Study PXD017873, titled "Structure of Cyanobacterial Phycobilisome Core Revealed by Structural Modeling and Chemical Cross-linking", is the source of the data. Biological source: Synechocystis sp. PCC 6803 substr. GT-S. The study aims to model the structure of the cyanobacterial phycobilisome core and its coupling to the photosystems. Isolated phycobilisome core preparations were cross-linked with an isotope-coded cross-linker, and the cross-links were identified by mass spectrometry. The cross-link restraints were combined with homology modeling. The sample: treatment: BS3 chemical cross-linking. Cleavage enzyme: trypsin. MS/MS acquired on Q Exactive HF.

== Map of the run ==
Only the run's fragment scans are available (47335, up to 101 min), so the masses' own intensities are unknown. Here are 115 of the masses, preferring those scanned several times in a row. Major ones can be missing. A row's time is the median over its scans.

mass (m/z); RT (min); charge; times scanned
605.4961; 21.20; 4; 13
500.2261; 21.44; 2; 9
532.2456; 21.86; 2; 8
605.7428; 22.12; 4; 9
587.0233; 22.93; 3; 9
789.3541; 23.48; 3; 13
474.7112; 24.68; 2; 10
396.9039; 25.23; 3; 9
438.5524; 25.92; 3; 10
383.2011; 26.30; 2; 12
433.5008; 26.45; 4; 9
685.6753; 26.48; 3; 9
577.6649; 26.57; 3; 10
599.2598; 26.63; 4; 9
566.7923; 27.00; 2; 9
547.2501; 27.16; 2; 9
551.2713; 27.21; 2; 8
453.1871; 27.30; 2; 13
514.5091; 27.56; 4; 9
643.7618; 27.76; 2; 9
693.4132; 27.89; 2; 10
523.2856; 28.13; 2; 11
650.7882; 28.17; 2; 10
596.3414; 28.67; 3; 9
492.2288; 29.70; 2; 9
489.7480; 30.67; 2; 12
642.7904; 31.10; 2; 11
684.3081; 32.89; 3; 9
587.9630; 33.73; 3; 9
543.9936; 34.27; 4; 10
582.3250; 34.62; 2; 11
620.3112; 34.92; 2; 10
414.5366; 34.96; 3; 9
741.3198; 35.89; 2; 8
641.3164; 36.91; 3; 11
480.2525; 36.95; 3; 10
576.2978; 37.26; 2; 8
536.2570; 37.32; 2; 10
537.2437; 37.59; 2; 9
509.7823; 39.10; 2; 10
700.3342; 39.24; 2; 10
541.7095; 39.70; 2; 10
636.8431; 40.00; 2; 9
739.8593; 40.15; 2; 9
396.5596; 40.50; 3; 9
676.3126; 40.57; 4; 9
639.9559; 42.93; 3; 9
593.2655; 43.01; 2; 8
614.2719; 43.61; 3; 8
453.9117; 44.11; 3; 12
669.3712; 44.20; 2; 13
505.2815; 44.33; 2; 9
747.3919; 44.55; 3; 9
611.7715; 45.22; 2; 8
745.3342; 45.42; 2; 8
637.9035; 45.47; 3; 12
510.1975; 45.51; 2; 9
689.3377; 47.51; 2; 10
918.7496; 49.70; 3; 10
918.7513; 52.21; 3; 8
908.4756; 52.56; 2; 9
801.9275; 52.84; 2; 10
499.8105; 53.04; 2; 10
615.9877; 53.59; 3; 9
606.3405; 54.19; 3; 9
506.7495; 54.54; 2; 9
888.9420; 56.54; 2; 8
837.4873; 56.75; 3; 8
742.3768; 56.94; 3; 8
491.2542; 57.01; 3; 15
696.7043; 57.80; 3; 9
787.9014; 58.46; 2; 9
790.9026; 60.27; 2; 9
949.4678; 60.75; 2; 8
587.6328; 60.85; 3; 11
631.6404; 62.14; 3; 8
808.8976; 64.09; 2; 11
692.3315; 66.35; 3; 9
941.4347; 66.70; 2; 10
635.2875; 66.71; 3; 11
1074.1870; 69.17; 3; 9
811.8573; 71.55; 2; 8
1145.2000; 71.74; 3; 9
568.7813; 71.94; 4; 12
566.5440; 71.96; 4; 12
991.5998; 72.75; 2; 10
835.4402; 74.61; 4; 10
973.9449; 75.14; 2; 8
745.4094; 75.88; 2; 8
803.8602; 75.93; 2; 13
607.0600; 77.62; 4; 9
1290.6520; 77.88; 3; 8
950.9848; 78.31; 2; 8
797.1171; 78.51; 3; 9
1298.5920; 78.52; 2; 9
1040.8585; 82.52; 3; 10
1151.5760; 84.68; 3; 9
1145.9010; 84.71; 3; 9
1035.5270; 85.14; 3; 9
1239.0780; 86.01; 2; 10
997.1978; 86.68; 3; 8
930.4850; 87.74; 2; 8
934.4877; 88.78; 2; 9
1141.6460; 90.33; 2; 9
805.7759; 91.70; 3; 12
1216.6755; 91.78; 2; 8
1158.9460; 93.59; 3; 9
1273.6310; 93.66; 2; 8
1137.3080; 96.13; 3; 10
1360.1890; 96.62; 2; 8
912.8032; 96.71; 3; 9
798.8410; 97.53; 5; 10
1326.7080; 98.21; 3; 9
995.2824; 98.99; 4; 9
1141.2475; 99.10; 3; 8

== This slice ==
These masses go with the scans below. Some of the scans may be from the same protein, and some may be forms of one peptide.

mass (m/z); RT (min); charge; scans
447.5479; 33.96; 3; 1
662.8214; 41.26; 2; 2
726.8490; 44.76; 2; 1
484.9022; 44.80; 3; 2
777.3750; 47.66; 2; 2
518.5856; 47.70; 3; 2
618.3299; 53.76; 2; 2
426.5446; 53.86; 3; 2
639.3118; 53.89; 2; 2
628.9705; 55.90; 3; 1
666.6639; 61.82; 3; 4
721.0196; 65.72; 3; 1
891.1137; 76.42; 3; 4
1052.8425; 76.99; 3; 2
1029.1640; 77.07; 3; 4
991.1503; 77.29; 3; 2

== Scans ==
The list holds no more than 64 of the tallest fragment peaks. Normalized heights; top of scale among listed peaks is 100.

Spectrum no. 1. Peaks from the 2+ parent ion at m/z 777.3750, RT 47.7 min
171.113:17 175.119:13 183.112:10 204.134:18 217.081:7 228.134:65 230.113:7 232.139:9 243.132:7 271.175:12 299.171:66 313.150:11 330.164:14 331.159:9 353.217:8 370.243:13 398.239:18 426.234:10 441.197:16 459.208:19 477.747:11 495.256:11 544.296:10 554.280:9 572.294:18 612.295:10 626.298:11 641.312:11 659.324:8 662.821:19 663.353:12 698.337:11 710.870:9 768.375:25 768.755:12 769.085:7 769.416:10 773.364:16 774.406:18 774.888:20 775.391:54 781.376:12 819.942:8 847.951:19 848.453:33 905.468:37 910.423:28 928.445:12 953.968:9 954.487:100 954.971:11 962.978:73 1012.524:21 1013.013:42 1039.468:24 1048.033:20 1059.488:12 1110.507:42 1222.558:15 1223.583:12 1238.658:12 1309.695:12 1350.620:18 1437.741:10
Top candidate: TGATLAEHFMYQGK
Match probability: 99%
Next best: none
Ions assigned: 204.134 = y2, 230.113 = b3, 313.150 = b4-H2O, 331.159 = b4, 426.234 = b5-H2O, 495.256 = y4, 612.295 = y10++, 626.298 = y5, 662.821 = y11++, 698.337 = y12++, 768.375 = p-H2O++, 773.364 = y6, 781.376 = b8, 910.423 = y7, 928.445 = b9, 1039.468 = y8, 1059.488 = b10, 1110.507 = y9, 1222.558 = b11, 1223.583 = y10, 1350.620 = b12

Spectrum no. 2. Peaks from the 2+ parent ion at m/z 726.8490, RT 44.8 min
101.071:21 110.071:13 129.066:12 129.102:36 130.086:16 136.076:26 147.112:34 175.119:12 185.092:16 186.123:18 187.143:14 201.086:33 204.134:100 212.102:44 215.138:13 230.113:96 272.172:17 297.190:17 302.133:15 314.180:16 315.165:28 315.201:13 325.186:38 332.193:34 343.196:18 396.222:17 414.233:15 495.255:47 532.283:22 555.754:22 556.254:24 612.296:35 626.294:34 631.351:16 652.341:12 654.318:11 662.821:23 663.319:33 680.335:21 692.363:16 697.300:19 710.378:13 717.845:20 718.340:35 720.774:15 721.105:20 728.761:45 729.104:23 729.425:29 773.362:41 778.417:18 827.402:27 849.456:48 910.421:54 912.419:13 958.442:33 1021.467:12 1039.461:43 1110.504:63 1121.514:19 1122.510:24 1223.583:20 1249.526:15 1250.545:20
Against scan 1, the neutral mass is about 101.05 Da lighter. Shared peaks include scan 1's y5, y6, y7, y8, y9, y10, y10++ and y11++. Shifted by that mass: scan 1's b3 to 129.066 (b2 here), b4 to 230.113 (b3 here), b8 to 680.335 (b7 here), b9 to 827.402 (b8 here), b10 to 958.442 (b9 here).
Top candidate: GATLAEHFMYQGK
Match probability: 99%
Next best: none
Ions assigned: 101.071 = a2, 110.071 = H immonium, 129.066 = b2, 129.102 = y1-H2O, 130.086 = y1-NH3, 136.076 = Y immonium, 147.112 = y1, 186.123 = y2-H2O, 187.143 = internal TL-CO, 201.086 = internal AE, 204.134 = y2, 212.102 = b3-H2O, 215.138 = internal TL, 230.113 = b3, 314.180 = y3-H2O, 315.165 = y3-NH3, 315.201 = a4, 325.186 = b4-H2O, 332.193 = y3, 343.196 = b4, 396.222 = b5-H2O, 414.233 = b5, 495.255 = y4, 555.754 = y9++, 556.254 = y9++ 13C, 612.296 = y10++, 626.294 = y5, 652.341 = a7, 662.821 = y11++, 663.319 = y11++ 13C, 680.335 = b7, 717.845 = p-H2O++, 718.340 = p-NH3++, 773.362 = y6, 827.402 = b8, 910.421 = y7, 958.442 = b9, 1039.461 = y8, 1110.504 = y9, 1121.514 = b10, 1122.510 = b10 13C, 1223.583 = y10

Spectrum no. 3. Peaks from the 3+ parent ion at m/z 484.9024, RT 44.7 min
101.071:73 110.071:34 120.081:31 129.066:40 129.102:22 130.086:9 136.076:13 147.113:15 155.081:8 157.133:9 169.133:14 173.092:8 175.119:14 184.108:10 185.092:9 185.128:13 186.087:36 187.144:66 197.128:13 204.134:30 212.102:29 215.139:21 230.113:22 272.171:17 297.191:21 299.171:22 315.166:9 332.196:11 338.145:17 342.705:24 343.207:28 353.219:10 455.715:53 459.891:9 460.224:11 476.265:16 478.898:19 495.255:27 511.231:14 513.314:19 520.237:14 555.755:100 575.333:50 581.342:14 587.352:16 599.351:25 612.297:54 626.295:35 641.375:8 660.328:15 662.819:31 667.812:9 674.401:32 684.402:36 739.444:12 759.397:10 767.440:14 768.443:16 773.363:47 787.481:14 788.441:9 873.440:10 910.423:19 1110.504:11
Same neutral mass as scan 2, at another charge and at about the same time. Shared peaks include scan 2's y4, y5, y6, y7, y9, y9++, y10++ and y11++.
Top candidate: GATLAEHFMYQGK
Match probability: 99%
Next best: none
Ions assigned: 101.071 = a2, 110.071 = H immonium, 120.081 = F immonium, 129.066 = b2, 129.102 = y1-H2O, 130.086 = y1-NH3, 136.076 = Y immonium, 147.113 = y1, 155.081 = internal AT-H2O, 157.133 = internal LA-CO, 173.092 = internal AT, 185.128 = internal LA, 186.087 = internal QG, 187.144 = internal TL-CO, 197.128 = internal TL-H2O, 204.134 = y2, 212.102 = b3-H2O, 215.139 = internal TL, 230.113 = b3, 315.166 = y3-NH3, 332.196 = y3, 338.145 = internal AEH, 455.715 = y7++, 478.898 = p-H2O+++, 495.255 = y4, 511.231 = y8-H2O++, 520.237 = y8++, 555.755 = y9++, 612.297 = y10++, 626.295 = y5, 662.819 = y11++, 773.363 = y6, 910.423 = y7, 1110.504 = y9

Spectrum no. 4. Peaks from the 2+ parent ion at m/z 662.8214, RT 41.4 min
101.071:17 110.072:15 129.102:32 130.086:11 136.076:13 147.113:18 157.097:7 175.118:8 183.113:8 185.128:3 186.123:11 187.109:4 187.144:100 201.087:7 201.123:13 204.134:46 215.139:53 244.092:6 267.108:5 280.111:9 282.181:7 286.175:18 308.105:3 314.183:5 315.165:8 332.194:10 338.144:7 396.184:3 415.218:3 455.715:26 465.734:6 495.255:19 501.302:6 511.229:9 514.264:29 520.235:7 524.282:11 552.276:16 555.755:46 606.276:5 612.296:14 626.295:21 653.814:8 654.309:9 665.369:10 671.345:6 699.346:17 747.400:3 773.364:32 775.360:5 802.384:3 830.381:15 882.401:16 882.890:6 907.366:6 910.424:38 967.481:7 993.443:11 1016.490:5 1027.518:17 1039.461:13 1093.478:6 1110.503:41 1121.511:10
Compared with scan 2, the neutral mass is about 128.06 Da lighter. Recurring here: that scan's y4, y5, y6, y7, y8, y9, y9++ and y10++. Shifted by that mass: that scan's b4 to 215.139 (b2 here), b5 to 286.175 (b3 here), b7 to 552.276 (b5 here), b8 to 699.346 (b6 here), b9 to 830.381 (b7 here).
Top candidate: TLAEHFMYQGK
Match probability: 99%
Next best: none
Ions assigned: 101.071 = Q immonium, 110.072 = H immonium, 129.102 = y1-H2O, 130.086 = y1-NH3, 136.076 = Y immonium, 147.113 = y1, 185.128 = internal LA, 186.123 = y2-H2O, 187.109 = y2-NH3, 187.144 = a2, 201.087 = internal AE, 204.134 = y2, 215.139 = b2, 267.108 = internal EH, 286.175 = b3, 314.183 = y3-H2O, 315.165 = y3-NH3, 332.194 = y3, 338.144 = internal AEH, 415.218 = b4, 455.715 = y7++, 495.255 = y4, 511.229 = y8-H2O++, 520.235 = y8++, 524.282 = a5, 552.276 = b5, 555.755 = y9++, 612.296 = y10++, 626.295 = y5, 653.814 = p-H2O++, 654.309 = p-NH3++, 671.345 = a6, 699.346 = b6, 773.364 = y6, 830.381 = b7, 910.424 = y7, 993.443 = b8, 1039.461 = y8, 1093.478 = y9-NH3, 1110.503 = y9, 1121.511 = b9

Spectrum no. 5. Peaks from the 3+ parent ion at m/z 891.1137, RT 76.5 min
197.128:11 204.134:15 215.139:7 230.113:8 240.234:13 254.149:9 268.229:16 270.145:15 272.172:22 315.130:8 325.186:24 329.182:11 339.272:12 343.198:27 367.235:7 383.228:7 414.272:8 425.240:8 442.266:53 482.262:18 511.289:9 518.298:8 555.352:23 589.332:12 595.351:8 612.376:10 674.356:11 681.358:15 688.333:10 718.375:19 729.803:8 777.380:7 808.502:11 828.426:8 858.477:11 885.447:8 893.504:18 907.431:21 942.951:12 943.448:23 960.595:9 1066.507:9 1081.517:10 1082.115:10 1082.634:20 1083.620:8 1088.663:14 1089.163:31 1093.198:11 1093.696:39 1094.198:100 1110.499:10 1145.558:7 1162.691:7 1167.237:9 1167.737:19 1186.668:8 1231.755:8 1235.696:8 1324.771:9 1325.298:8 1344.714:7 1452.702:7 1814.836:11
Top candidate: PATLQYLAPYTGATLAEHFMYQGK
Match probability: 90%
Next best: none
Ions assigned: 204.134 = y2, 270.145 = b3, 383.228 = b4, 511.289 = b5, 674.356 = b6, 777.380 = y14++, 858.477 = b8, 885.447 = p-NH3+++, 907.431 = y16++, 942.951 = y17++, 943.448 = y17++ 13C, 1110.499 = y9, 1452.702 = y13

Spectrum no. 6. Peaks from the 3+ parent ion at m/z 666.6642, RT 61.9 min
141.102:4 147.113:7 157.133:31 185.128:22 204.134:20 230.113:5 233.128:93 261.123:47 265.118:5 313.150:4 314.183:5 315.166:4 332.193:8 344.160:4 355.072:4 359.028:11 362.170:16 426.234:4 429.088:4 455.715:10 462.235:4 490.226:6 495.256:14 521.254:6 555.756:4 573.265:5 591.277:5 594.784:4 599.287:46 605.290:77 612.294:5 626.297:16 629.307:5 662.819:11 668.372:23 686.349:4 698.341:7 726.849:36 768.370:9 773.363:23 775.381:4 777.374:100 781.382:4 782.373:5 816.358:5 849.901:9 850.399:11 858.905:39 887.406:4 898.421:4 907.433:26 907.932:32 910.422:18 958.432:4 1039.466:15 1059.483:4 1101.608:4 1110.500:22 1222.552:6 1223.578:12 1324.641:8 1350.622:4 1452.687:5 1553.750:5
Compared with scan 1, the neutral mass is about 444.24 Da heavier. Recurring here: scan 1's y6, y7, y8, y9, y10, y10++, y11++ and y12++.
Top candidate: LAPYTGATLAEHFMYQGK
Match probability: 99%
Next best: none
Ions assigned: 147.113 = y1, 157.133 = a2, 185.128 = b2, 204.134 = y2, 230.113 = internal TGA, 233.128 = internal PY-CO, 261.123 = internal PY, 265.118 = internal YT, 314.183 = y3-H2O, 315.166 = y3-NH3, 332.193 = y3, 344.160 = internal PYT-H2O, 362.170 = internal PYT, 455.715 = y7++, 490.226 = internal PYTGA, 495.256 = y4, 555.756 = y9++, 591.277 = internal PYTGAT, 605.290 = y16+++, 612.294 = y10++, 626.297 = y5, 662.819 = y11++, 698.341 = y12++, 726.849 = y13++, 768.370 = y14-H2O++, 773.363 = y6, 777.374 = y14++, 849.901 = y15-H2O++, 850.399 = y15-NH3++, 858.905 = y15++, 898.421 = y16-H2O++, 907.433 = y16++, 907.932 = y16++ 13C, 910.422 = y7, 1039.466 = y8, 1110.500 = y9, 1223.578 = y10, 1324.641 = y11, 1452.687 = y13, 1553.750 = y14

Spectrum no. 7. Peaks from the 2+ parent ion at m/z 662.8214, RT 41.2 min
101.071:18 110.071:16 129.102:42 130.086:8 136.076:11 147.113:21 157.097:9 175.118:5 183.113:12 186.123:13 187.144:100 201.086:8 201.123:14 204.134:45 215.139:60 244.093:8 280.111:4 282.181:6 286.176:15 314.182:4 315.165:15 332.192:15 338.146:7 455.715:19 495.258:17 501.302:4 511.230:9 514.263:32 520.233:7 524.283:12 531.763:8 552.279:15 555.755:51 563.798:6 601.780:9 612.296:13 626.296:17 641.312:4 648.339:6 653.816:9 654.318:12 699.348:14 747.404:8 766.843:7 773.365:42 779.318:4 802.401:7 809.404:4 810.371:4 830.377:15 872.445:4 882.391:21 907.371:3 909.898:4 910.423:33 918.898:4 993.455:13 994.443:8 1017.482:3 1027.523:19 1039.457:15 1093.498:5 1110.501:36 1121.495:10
The same precursor as scan 4 and at about the same time. The peaks in common include scan 4's y6, y7, y7++, y8, y8++, y9, y9++ and y10++.
Top candidate: TLAEHFMYQGK
Match probability: 99%
Next best: none
Ions assigned: 101.071 = Q immonium, 110.071 = H immonium, 129.102 = y1-H2O, 130.086 = y1-NH3, 136.076 = Y immonium, 147.113 = y1, 186.123 = y2-H2O, 187.144 = a2, 201.086 = internal AE, 204.134 = y2, 215.139 = b2, 286.176 = b3, 314.182 = y3-H2O, 315.165 = y3-NH3, 332.192 = y3, 338.146 = internal AEH, 455.715 = y7++, 495.258 = y4, 511.230 = y8-H2O++, 520.233 = y8++, 524.283 = a5, 552.279 = b5, 555.755 = y9++, 612.296 = y10++, 626.296 = y5, 653.816 = p-H2O++, 654.318 = p-H2O++ 13C, 699.348 = b6, 773.365 = y6, 830.377 = b7, 910.423 = y7, 993.455 = b8, 1039.457 = y8, 1110.501 = y9

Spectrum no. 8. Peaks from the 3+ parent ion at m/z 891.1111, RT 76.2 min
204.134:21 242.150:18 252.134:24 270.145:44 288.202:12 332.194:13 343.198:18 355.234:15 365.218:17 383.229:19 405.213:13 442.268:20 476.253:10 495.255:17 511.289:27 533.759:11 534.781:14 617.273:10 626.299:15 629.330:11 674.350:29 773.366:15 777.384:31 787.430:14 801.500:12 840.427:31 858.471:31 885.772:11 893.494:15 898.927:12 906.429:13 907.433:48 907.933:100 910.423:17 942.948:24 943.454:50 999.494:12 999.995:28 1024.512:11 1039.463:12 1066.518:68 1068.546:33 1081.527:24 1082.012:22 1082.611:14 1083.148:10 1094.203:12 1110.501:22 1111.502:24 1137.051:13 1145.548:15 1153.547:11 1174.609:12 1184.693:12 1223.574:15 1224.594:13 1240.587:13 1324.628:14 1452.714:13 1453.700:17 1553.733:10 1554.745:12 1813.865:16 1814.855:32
The same precursor as scan 5 and at about the same time. Shared peaks include that scan's b5, b6, b8, y2, y9, y14++, y16++ and y17++.
Top candidate: PATLQYLAPYTGATLAEHFMYQGK
Match probability: 99%
Next best: none
Ions assigned: 204.134 = y2, 242.150 = a3, 252.134 = b3-H2O, 270.145 = b3, 332.194 = y3, 343.198 = internal TLQ, 355.234 = a4, 365.218 = b4-H2O, 383.229 = b4, 405.213 = internal LQY, 476.253 = internal QYLA, 495.255 = y4, 511.289 = b5, 626.299 = y5, 674.350 = b6, 773.366 = y6, 777.384 = y14++, 787.430 = b7, 858.471 = b8, 898.927 = y16-NH3++, 907.433 = y16++, 907.933 = y16++ 13C, 910.423 = y7, 942.948 = y17++, 943.454 = y17++ 13C, 999.494 = y18++, 999.995 = y18++ 13C, 1039.463 = y8, 1110.501 = y9, 1111.502 = y9 13C, 1223.574 = y10, 1324.628 = y11, 1553.733 = y14, 1554.745 = y14 13C, 1813.865 = y16, 1814.855 = y16 13C

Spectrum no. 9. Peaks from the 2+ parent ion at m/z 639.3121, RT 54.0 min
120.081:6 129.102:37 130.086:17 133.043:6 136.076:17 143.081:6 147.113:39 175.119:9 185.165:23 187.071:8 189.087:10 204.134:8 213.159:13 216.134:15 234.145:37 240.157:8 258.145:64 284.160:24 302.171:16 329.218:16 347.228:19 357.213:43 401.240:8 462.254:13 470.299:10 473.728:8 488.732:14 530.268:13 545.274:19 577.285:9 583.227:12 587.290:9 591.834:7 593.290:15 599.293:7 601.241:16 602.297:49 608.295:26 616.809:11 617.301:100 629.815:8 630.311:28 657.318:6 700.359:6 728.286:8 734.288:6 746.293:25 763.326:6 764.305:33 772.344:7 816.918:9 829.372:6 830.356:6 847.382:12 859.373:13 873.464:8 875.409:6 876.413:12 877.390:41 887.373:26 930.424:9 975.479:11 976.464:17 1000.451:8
Top candidate: STLVIYDDLSK plus an aluminium ion in place of three protons (+23.958 Da), site not determined
Match probability: 90%
Next best: none
Ions assigned: 129.102 = y1-H2O, 130.086 = y1-NH3, 136.076 = Y immonium, 147.113 = y1, 185.165 = internal LV-CO, 189.087 = b2, 213.159 = internal LV, 216.134 = y2-H2O, 234.145 = y2, 284.160 = b3-H2O, 302.171 = b3, 329.218 = y3-H2O, 347.228 = y3, 401.240 = b4, 462.254 = y4, 488.732 = y8++, 545.274 = y9++, 583.227 = y5-H2O, 587.290 = y10-NH3++, 601.241 = y5, 630.311 = p-H2O++, 746.293 = y6-H2O, 764.305 = y6, 859.373 = y7-H2O, 877.390 = y7, 976.464 = y8

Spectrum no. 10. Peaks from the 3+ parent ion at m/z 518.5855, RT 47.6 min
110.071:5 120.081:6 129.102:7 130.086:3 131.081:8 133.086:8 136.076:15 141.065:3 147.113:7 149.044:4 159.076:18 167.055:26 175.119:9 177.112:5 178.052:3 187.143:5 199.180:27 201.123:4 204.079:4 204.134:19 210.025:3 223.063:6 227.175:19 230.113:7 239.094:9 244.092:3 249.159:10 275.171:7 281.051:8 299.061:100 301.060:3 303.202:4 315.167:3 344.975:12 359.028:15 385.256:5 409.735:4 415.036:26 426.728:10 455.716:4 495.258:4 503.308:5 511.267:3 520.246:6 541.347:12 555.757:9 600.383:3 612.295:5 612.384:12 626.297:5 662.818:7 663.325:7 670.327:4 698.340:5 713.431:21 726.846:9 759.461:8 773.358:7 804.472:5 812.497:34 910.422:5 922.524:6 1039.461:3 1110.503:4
Same neutral mass as scan 1, in a different charge state and at about the same time. Recurring here: that scan's y5, y6, y7, y8, y9, y10++, y11++ and y12++.
Top candidate: TGATLAEHFMYQGK
Match probability: 99%
Next best: none
Ions assigned: 110.071 = H immonium, 120.081 = F immonium, 129.102 = y1-H2O, 130.086 = y1-NH3, 131.081 = a2, 136.076 = Y immonium, 141.065 = b2-H2O, 147.113 = y1, 159.076 = b2, 204.134 = y2, 230.113 = b3, 315.167 = y3-NH3, 455.716 = y7++, 495.258 = y4, 555.757 = y9++, 612.295 = y10++, 626.297 = y5, 662.818 = y11++, 663.325 = y11++ 13C, 698.340 = y12++, 726.846 = y13++, 773.358 = y6, 910.422 = y7, 1039.461 = y8, 1110.503 = y9

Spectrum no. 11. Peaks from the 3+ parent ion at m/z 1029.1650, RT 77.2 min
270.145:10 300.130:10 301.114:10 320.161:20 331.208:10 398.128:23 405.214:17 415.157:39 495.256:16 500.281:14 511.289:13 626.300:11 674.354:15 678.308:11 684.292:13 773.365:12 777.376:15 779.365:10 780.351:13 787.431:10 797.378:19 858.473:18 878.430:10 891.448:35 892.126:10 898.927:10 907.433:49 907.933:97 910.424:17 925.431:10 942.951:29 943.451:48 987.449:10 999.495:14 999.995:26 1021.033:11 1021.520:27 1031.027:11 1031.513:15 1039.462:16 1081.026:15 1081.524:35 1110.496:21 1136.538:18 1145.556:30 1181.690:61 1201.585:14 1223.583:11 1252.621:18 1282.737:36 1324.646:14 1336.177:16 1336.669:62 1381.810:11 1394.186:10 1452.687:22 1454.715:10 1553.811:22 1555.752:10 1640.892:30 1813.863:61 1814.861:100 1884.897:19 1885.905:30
Against scan 5, this peptide measures about 414.15 Da heavier. Shared peaks include that scan's y9, y13, y14++, y16++ and y17++. Shifted by that mass: that scan's b3 to 684.292 (b7 here), b4 to 797.378 (b8 here), b5 to 925.431 (b9 here).
Top candidate: NANDPATLQYLAPYTGATLAEHFMYQGK
Match probability: 99%
Next best: none
Ions assigned: 270.145 = internal PAT, 300.130 = b3, 301.114 = internal AND, 398.128 = b4-NH3, 405.214 = internal LQY, 415.157 = b4, 495.256 = y4, 511.289 = internal PATLQ, 626.300 = y5, 674.354 = internal PATLQY, 684.292 = b7, 773.365 = y6, 777.376 = y14++, 779.365 = b8-H2O, 780.351 = b8-NH3, 797.378 = b8, 898.927 = y16-NH3++, 907.433 = y16++, 907.933 = y16++ 13C, 910.424 = y7, 925.431 = b9, 942.951 = y17++, 943.451 = y17++ 13C, 999.495 = y18++, 999.995 = y18++ 13C, 1039.462 = y8, 1081.026 = y19++, 1081.524 = y19++ 13C, 1110.496 = y9, 1136.538 = y20-NH3++, 1201.585 = b11, 1223.583 = y10, 1324.646 = y11, 1336.177 = y24++, 1452.687 = y13, 1813.863 = y16, 1814.861 = y16 13C, 1884.897 = y17, 1885.905 = y17 13C

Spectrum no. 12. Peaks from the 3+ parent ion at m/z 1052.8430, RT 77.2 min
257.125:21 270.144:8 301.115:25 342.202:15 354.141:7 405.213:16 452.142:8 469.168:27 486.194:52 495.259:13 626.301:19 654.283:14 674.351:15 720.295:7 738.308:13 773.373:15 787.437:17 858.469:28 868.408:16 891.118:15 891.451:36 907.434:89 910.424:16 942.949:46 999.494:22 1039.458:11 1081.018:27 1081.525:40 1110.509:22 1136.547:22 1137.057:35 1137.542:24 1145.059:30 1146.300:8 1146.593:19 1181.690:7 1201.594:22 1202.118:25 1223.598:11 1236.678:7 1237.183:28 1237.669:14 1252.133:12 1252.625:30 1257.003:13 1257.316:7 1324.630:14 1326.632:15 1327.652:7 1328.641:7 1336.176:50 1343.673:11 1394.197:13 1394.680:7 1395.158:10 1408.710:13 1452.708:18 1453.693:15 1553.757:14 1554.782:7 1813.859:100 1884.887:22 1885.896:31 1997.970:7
Compared with scan 11, the neutral mass is about 71.03 Da heavier. Recurring here: scan 11's y13, y16, y16++, y17, y17++, y18++, y19++ and y24++. Moved by the same mass: that scan's b4 to 486.194 (b5 here), b8 to 868.408 (b9 here).
Top candidate: ANANDPATLQYLAPYTGATLAEHFMYQGK
Match probability: 99%
Next best: none
Ions assigned: 257.125 = b3, 270.144 = internal PAT, 301.115 = internal AND, 354.141 = b4-NH3, 405.213 = internal LQY, 469.168 = b5-NH3, 486.194 = b5, 495.259 = y4, 626.301 = y5, 654.283 = b7, 674.351 = internal PATLQY, 738.308 = b8-NH3, 773.373 = y6, 868.408 = b9, 907.434 = y16++, 910.424 = y7, 942.949 = y17++, 999.494 = y18++, 1039.458 = y8, 1081.018 = y19++, 1081.525 = y19++ 13C, 1110.509 = y9, 1136.547 = y20-NH3++, 1137.057 = y20-NH3++ 13C, 1145.059 = y20++, 1201.594 = y21++, 1223.598 = y10, 1252.133 = y22++, 1252.625 = y22++ 13C, 1324.630 = y11, 1326.632 = b13-NH3, 1327.652 = y24-NH3++, 1336.176 = y24++, 1343.673 = b13, 1452.708 = y13, 1553.757 = y14, 1813.859 = y16, 1884.887 = y17, 1885.896 = y17 13C, 1997.970 = y18

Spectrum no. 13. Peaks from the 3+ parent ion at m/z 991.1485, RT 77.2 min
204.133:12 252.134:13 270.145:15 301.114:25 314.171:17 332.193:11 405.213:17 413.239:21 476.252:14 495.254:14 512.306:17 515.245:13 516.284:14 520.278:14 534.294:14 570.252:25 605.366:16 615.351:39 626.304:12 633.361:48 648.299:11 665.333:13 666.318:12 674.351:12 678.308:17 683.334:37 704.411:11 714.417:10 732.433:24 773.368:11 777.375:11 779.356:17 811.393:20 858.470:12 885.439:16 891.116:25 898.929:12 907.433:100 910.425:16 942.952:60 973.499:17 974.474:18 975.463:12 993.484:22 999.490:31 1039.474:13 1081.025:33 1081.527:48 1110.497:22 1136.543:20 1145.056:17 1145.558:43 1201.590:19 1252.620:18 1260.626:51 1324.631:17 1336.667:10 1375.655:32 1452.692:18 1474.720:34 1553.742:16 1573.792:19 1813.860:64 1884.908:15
Compared with scan 11, this peptide measures about 114.05 Da lighter. Recurring here: that scan's y13, y14++, y16, y16++, y17, y17++, y18++ and y19++. Shifted by that mass: scan 11's b4 to 301.114 (b3 here), b7 to 570.252 (b6 here), b8 to 683.334 (b7 here), b9 to 811.393 (b8 here).
Top candidate: ANDPATLQYLAPYTGATLAEHFMYQGK
Match probability: 99%
Next best: none
Ions assigned: 204.133 = y2, 252.134 = internal PAT-H2O, 270.145 = internal PAT, 301.114 = b3, 314.171 = internal LAE, 332.193 = y3, 405.213 = internal LQY, 476.252 = internal QYLA, 495.254 = y4, 570.252 = b6, 626.304 = y5, 665.333 = b7-H2O, 666.318 = b7-NH3, 674.351 = internal PATLQY, 683.334 = b7, 773.368 = y6, 777.375 = y14++, 811.393 = b8, 891.116 = y24+++, 898.929 = y16-NH3++, 907.433 = y16++, 910.425 = y7, 942.952 = y17++, 999.490 = y18++, 1039.474 = y8, 1081.025 = y19++, 1081.527 = y19++ 13C, 1110.497 = y9, 1136.543 = y20-NH3++, 1145.056 = y20++, 1145.558 = y20++ 13C, 1201.590 = y21++, 1324.631 = y11, 1375.655 = b25-H2O++, 1452.692 = y13, 1553.742 = y14, 1813.860 = y16, 1884.908 = y17

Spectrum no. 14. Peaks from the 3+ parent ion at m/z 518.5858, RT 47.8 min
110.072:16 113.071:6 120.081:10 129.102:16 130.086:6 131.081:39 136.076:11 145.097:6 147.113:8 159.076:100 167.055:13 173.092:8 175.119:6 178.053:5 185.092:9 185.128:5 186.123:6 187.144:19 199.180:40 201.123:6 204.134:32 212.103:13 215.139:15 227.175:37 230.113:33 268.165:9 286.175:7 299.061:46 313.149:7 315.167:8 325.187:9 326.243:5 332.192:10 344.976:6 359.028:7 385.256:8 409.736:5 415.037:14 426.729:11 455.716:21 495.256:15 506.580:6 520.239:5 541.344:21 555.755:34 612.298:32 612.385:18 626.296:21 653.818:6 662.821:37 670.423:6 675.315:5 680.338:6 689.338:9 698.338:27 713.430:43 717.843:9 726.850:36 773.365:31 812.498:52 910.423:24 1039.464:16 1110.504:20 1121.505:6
The same neutral mass as scan 1, in a different charge state and at about the same time. Recurring here: that scan's y5, y6, y7, y8, y9, y10++, y11++ and y12++.
Top candidate: TGATLAEHFMYQGK
Match probability: 99%
Next best: none
Ions assigned: 110.072 = H immonium, 120.081 = F immonium, 129.102 = y1-H2O, 130.086 = y1-NH3, 131.081 = a2, 136.076 = Y immonium, 145.097 = internal AT-CO, 147.113 = y1, 159.076 = b2, 173.092 = internal AT, 185.128 = internal LA, 186.123 = y2-H2O, 187.144 = internal TL-CO, 204.134 = y2, 212.103 = b3-H2O, 215.139 = internal TL, 230.113 = b3, 268.165 = internal ATL-H2O, 286.175 = internal ATL, 313.149 = b4-H2O, 315.167 = y3-NH3, 332.192 = y3, 455.716 = y7++, 495.256 = y4, 520.239 = y8++, 555.755 = y9++, 612.298 = y10++, 626.296 = y5, 653.818 = y11-H2O++, 662.821 = y11++, 689.338 = y12-H2O++, 698.338 = y12++, 717.843 = y13-H2O++, 726.850 = y13++, 773.365 = y6, 910.423 = y7, 1039.464 = y8, 1110.504 = y9

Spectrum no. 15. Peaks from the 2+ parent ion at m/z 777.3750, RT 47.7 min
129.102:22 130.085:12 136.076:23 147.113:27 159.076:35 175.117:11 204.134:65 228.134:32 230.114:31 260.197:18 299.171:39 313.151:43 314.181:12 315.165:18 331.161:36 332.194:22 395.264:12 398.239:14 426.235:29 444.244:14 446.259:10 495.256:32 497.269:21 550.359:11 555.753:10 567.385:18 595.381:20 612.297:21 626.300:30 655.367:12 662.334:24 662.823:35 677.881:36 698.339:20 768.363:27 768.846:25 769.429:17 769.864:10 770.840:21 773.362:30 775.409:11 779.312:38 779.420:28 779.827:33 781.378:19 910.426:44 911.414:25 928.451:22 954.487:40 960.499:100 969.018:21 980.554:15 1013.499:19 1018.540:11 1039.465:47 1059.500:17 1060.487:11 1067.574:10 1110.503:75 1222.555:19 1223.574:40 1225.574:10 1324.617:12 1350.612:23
The same precursor as scan 1 and at about the same time. Recurring here: that scan's y5, y6, y7, y8, y9, y10++, y11++ and y12++.
Top candidate: TGATLAEHFMYQGK
Match probability: 99%
Next best: none
Ions assigned: 129.102 = y1-H2O, 130.085 = y1-NH3, 136.076 = Y immonium, 147.113 = y1, 159.076 = b2, 204.134 = y2, 230.114 = b3, 313.151 = b4-H2O, 314.181 = y3-H2O, 315.165 = y3-NH3, 331.161 = b4, 332.194 = y3, 426.235 = b5-H2O, 444.244 = b5, 495.256 = y4, 497.269 = b6-H2O, 555.753 = y9++, 612.297 = y10++, 626.300 = y5, 662.823 = y11++, 698.339 = y12++, 768.363 = p-H2O++, 773.362 = y6, 781.378 = b8, 910.426 = y7, 928.451 = b9, 1039.465 = y8, 1059.500 = b10, 1110.503 = y9, 1222.555 = b11, 1350.612 = b12

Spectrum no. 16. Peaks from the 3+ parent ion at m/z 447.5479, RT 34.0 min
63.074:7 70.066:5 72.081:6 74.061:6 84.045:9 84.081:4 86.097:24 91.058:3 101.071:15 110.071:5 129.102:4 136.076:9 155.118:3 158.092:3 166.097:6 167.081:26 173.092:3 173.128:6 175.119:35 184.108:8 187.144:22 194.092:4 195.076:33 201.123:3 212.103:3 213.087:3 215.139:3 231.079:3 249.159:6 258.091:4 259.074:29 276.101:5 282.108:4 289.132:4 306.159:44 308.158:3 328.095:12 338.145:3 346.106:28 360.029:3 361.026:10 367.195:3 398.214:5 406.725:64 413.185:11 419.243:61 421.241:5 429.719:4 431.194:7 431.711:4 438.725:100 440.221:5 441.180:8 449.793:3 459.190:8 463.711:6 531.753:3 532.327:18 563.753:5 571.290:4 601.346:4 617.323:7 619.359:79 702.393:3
Top candidate: not identified

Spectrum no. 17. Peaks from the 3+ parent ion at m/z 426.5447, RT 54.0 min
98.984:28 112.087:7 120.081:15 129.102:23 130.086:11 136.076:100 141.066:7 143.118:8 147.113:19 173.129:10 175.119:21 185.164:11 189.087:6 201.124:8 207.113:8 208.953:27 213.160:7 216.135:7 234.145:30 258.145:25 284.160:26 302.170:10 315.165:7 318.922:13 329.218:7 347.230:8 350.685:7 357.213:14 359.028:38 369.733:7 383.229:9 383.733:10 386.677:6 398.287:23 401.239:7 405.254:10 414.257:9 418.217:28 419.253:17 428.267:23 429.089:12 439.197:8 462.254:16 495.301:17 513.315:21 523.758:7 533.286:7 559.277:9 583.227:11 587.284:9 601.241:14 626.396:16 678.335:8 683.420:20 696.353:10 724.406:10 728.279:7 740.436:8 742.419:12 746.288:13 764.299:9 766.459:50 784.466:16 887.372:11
Same neutral mass as scan 9, at another charge and at about the same time. A modification may sit on another residue here, which would move the fragments between the two sites. The peaks in common include that scan's b2, b3, b4, y1, y2, y3, y5 and y6.
Top candidate: STLVIYDDLSK plus an aluminium ion in place of three protons (+23.958 Da), site not determined
Match probability: 90%
Next best: none
Ions assigned: 129.102 = y1-H2O, 130.086 = y1-NH3, 136.076 = Y immonium, 147.113 = y1, 189.087 = b2, 216.135 = y2-H2O, 234.145 = y2, 284.160 = b3-H2O, 302.170 = b3, 329.218 = y3-H2O, 347.230 = y3, 383.229 = b4-H2O, 401.239 = b4, 439.197 = y7++, 583.227 = y5-H2O, 587.284 = y10-NH3++, 601.241 = y5, 746.288 = y6-H2O, 764.299 = y6

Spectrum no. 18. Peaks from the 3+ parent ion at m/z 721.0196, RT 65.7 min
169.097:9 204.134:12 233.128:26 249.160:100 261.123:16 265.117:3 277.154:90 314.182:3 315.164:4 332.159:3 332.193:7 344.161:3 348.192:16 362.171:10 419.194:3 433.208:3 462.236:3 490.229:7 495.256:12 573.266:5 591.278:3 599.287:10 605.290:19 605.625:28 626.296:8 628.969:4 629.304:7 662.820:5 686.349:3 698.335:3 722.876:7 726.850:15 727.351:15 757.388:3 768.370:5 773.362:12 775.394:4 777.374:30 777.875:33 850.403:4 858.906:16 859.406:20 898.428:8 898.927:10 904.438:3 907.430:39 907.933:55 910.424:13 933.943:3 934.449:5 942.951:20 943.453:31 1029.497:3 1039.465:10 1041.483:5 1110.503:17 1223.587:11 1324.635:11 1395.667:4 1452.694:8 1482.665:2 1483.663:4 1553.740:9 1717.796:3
Compared with scan 6, this peptide measures about 163.07 Da heavier. Shared peaks include that scan's y12++, y13, y13++, y14, y14++, y15++, y16++ and y16+++. Shifted by that mass: that scan's b2 to 348.192 (b3 here).
Top candidate: YLAPYTGATLAEHFMYQGK
Match probability: 99%
Next best: none
Ions assigned: 169.097 = internal AP, 204.134 = y2, 233.128 = internal PY-CO, 249.160 = a2, 261.123 = internal PY, 265.117 = internal YT, 277.154 = b2, 314.182 = y3-H2O, 315.164 = y3-NH3, 332.159 = internal APY, 332.193 = y3, 344.161 = internal PYT-H2O, 348.192 = b3, 362.171 = internal PYT, 419.194 = internal PYTG, 433.208 = internal APYT, 490.229 = internal PYTGA, 495.256 = y4, 591.278 = internal PYTGAT, 605.290 = y16+++, 605.625 = y16+++ 13C, 626.296 = y5, 628.969 = y17+++, 629.304 = y17+++ 13C, 662.820 = y11++, 698.335 = y12++, 726.850 = y13++, 727.351 = y13++ 13C, 773.362 = y6, 777.374 = y14++, 777.875 = y14++ 13C, 858.906 = y15++, 859.406 = y15++ 13C, 898.428 = y16-H2O++, 898.927 = y16-NH3++, 907.430 = y16++, 907.933 = y16++ 13C, 910.424 = y7, 933.943 = y17-H2O++, 934.449 = y17-H2O++ 13C, 942.951 = y17++, 943.453 = y17++ 13C, 1039.465 = y8, 1110.503 = y9, 1223.587 = y10, 1324.635 = y11, 1395.667 = y12, 1452.694 = y13, 1553.740 = y14

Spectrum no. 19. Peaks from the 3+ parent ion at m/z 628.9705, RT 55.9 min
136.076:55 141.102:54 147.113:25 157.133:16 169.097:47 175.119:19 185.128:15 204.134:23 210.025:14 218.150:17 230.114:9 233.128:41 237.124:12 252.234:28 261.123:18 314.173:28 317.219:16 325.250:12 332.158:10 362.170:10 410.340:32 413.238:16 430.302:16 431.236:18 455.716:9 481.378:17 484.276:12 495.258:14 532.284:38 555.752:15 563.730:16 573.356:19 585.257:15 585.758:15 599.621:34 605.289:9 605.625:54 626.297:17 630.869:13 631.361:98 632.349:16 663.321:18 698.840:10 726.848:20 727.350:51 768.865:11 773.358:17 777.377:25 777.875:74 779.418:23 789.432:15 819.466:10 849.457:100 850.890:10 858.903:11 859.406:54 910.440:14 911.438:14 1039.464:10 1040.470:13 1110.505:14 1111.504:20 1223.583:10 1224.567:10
Against scan 6, the neutral mass is about 113.08 Da lighter. Shared peaks include that scan's y8, y9, y9++, y10, y13++, y14++, y15++ and y16+++.
Top candidate: APYTGATLAEHFMYQGK
Match probability: 99%
Next best: none
Ions assigned: 136.076 = Y immonium, 141.102 = a2, 147.113 = y1, 169.097 = b2, 204.134 = y2, 230.114 = internal TGA, 314.173 = internal LAE, 332.158 = b3, 362.170 = internal PYT, 455.716 = y7++, 495.258 = y4, 555.752 = y9++, 605.289 = y16+++, 626.297 = y5, 726.848 = y13++, 768.865 = y14-NH3++, 773.358 = y6, 777.377 = y14++, 858.903 = y15++, 910.440 = y7, 911.438 = y7 13C, 1039.464 = y8, 1040.470 = y8 13C, 1110.505 = y9, 1223.583 = y10

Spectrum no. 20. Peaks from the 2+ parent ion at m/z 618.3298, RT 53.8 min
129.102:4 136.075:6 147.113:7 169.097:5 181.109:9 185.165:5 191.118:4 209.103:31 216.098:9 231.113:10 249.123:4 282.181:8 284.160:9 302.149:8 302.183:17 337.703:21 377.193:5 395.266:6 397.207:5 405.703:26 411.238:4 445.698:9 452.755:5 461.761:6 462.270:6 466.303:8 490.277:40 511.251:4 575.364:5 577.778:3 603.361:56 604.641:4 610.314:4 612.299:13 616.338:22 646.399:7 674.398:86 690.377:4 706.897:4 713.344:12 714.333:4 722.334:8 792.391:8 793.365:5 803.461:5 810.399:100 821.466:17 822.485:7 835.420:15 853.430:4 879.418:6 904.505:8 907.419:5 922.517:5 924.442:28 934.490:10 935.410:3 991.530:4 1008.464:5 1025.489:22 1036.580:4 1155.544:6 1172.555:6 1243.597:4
Top candidate: STLVIYD[Dehydrated]DLSK
Match probability: 15%
Next best: STLVIYDD[Dehydrated]LSK, 15%; STLVIYDDLS[Dehydrated]K, 5%
Ions assigned, assuming the first: 129.102 = y1-H2O, 136.075 = Y immonium, 147.113 = y1, 284.160 = b3-H2O, 722.334 = y6, 835.420 = y7, 934.490 = y8

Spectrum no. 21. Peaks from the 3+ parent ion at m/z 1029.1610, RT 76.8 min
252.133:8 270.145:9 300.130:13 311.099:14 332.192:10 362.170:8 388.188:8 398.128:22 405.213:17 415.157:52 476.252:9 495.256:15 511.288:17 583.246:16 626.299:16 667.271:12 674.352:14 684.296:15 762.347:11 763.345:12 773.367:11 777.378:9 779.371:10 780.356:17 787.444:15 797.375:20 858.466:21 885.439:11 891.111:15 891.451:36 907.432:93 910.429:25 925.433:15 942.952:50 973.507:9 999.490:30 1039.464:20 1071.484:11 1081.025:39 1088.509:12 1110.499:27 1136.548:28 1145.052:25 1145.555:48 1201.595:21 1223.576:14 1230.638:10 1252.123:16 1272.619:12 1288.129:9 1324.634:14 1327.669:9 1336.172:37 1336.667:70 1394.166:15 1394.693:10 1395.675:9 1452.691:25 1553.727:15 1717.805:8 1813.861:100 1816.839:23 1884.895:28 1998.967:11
Same precursor as scan 11 and at about the same time. Recurring here: that scan's y14++, y16, y16++, y17, y17++, y18++, y19++ and y24++.
Top candidate: NANDPATLQYLAPYTGATLAEHFMYQGK
Match probability: 99%
Next best: none
Ions assigned: 252.133 = internal PAT-H2O, 270.145 = internal PAT, 300.130 = b3, 332.192 = y3, 362.170 = internal PYT, 398.128 = b4-NH3, 405.213 = internal LQY, 415.157 = b4, 476.252 = internal QYLA, 495.256 = y4, 511.288 = internal PATLQ, 583.246 = b6, 626.299 = y5, 667.271 = b7-NH3, 674.352 = internal PATLQY, 684.296 = b7, 773.367 = y6, 777.378 = y14++, 779.371 = b8-H2O, 780.356 = b8-NH3, 797.375 = b8, 907.432 = y16++, 910.429 = y7, 925.433 = b9, 942.952 = y17++, 999.490 = y18++, 1039.464 = y8, 1071.484 = b10-NH3, 1081.025 = y19++, 1088.509 = b10, 1110.499 = y9, 1136.548 = y20-NH3++, 1145.052 = y20++, 1145.555 = y20++ 13C, 1201.595 = b11, 1223.576 = y10, 1252.123 = y22++, 1272.619 = b12, 1324.634 = y11, 1327.669 = y24-NH3++, 1336.172 = y24++, 1336.667 = y24++ 13C, 1395.675 = y12, 1452.691 = y13, 1553.727 = y14, 1813.861 = y16, 1884.895 = y17

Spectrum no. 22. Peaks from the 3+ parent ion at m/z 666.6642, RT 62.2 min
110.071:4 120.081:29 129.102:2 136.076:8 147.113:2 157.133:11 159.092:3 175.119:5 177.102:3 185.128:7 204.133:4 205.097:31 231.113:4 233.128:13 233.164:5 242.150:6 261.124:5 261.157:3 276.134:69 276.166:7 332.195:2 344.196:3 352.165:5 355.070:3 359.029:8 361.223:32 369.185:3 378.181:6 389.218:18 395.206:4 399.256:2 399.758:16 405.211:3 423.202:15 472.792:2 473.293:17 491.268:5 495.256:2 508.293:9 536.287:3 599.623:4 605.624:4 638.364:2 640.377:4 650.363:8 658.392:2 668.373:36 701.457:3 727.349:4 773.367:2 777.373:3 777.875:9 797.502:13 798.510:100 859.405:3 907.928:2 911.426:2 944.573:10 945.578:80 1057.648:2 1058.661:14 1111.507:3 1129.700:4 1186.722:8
Same precursor as scan 6 and at about the same time. Recurring here: that scan's b2, y1, y2, y3, y4, y6 and y14++.
Top candidate: LAPYTGATLAEHFMYQGK
Match probability: 80%
Next best: none
Ions assigned: 110.071 = H immonium, 120.081 = F immonium, 129.102 = y1-H2O, 136.076 = Y immonium, 147.113 = y1, 157.133 = a2, 185.128 = b2, 204.133 = y2, 332.195 = y3, 495.256 = y4, 773.367 = y6, 777.373 = y14++

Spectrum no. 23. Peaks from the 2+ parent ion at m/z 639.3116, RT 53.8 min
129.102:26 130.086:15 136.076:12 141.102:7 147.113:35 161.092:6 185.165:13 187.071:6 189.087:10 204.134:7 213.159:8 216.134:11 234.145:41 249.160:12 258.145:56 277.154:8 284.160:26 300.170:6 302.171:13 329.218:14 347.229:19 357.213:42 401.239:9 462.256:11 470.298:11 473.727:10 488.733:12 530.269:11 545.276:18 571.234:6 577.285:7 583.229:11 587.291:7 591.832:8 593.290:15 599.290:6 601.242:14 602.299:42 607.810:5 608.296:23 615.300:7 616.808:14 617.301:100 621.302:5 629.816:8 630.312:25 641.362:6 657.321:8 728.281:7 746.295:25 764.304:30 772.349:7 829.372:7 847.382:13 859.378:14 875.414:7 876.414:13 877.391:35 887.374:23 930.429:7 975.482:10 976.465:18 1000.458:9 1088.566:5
The same precursor as scan 9 and at about the same time. Recurring here: scan 9's y3, y4, y5, y6, y7, y8, y8++ and y9++.
Top candidate: STLVIYDDLSK, carrying an aluminium ion in place of three protons (+23.958 Da) at an undetermined site
Match probability: 90%
Next best: none
Ions assigned: 129.102 = y1-H2O, 130.086 = y1-NH3, 136.076 = Y immonium, 147.113 = y1, 161.092 = a2, 185.165 = internal LV-CO, 189.087 = b2, 213.159 = internal LV, 216.134 = y2-H2O, 234.145 = y2, 249.160 = internal IY-CO, 277.154 = internal IY, 284.160 = b3-H2O, 302.171 = b3, 329.218 = y3-H2O, 347.229 = y3, 401.239 = b4, 462.256 = y4, 488.733 = y8++, 545.276 = y9++, 583.229 = y5-H2O, 601.242 = y5, 630.312 = p-H2O++, 746.295 = y6-H2O, 764.304 = y6, 859.378 = y7-H2O, 877.391 = y7, 976.465 = y8

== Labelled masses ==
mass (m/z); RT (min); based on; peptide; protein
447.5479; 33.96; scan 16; unlabelled; -
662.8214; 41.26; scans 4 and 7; TLAEHFMYQGK; atpA
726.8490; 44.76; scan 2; GATLAEHFMYQGK; atpA
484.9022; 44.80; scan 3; GATLAEHFMYQGK; atpA
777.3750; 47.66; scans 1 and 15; TGATLAEHFMYQGK; atpA
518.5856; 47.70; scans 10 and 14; TGATLAEHFMYQGK; atpA
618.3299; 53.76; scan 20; STLVIYD[Dehydrated]DLSK (only a guess); atpA, if the peptide is right
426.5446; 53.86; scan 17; STLVIYDDLSK with an aluminium ion in place of three protons (+23.958 Da); the site is not settled; atpA
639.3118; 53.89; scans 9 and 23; STLVIYDDLSK with an aluminium ion in place of three protons (+23.958 Da); the site is not settled; atpA
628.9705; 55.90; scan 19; APYTGATLAEHFMYQGK; atpA
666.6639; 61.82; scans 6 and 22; LAPYTGATLAEHFMYQGK; atpA
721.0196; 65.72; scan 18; YLAPYTGATLAEHFMYQGK; atpA
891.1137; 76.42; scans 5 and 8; PATLQYLAPYTGATLAEHFMYQGK; atpA
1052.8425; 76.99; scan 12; ANANDPATLQYLAPYTGATLAEHFMYQGK; atpA
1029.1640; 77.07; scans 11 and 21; NANDPATLQYLAPYTGATLAEHFMYQGK; atpA
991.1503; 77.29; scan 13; ANDPATLQYLAPYTGATLAEHFMYQGK; atpA

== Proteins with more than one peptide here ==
- Scans 1, 2, 3, 4, 5, 6, 7, 8, 9, 10, 11, 12, 13, 14, 15, 17, 18, 19, 21 and 23: 11 peptides of ATP synthase subunit alpha (atpA, P27179). These scans cover residues 227-266 of its 503 residues. Scans 20 and 22 may belong here too.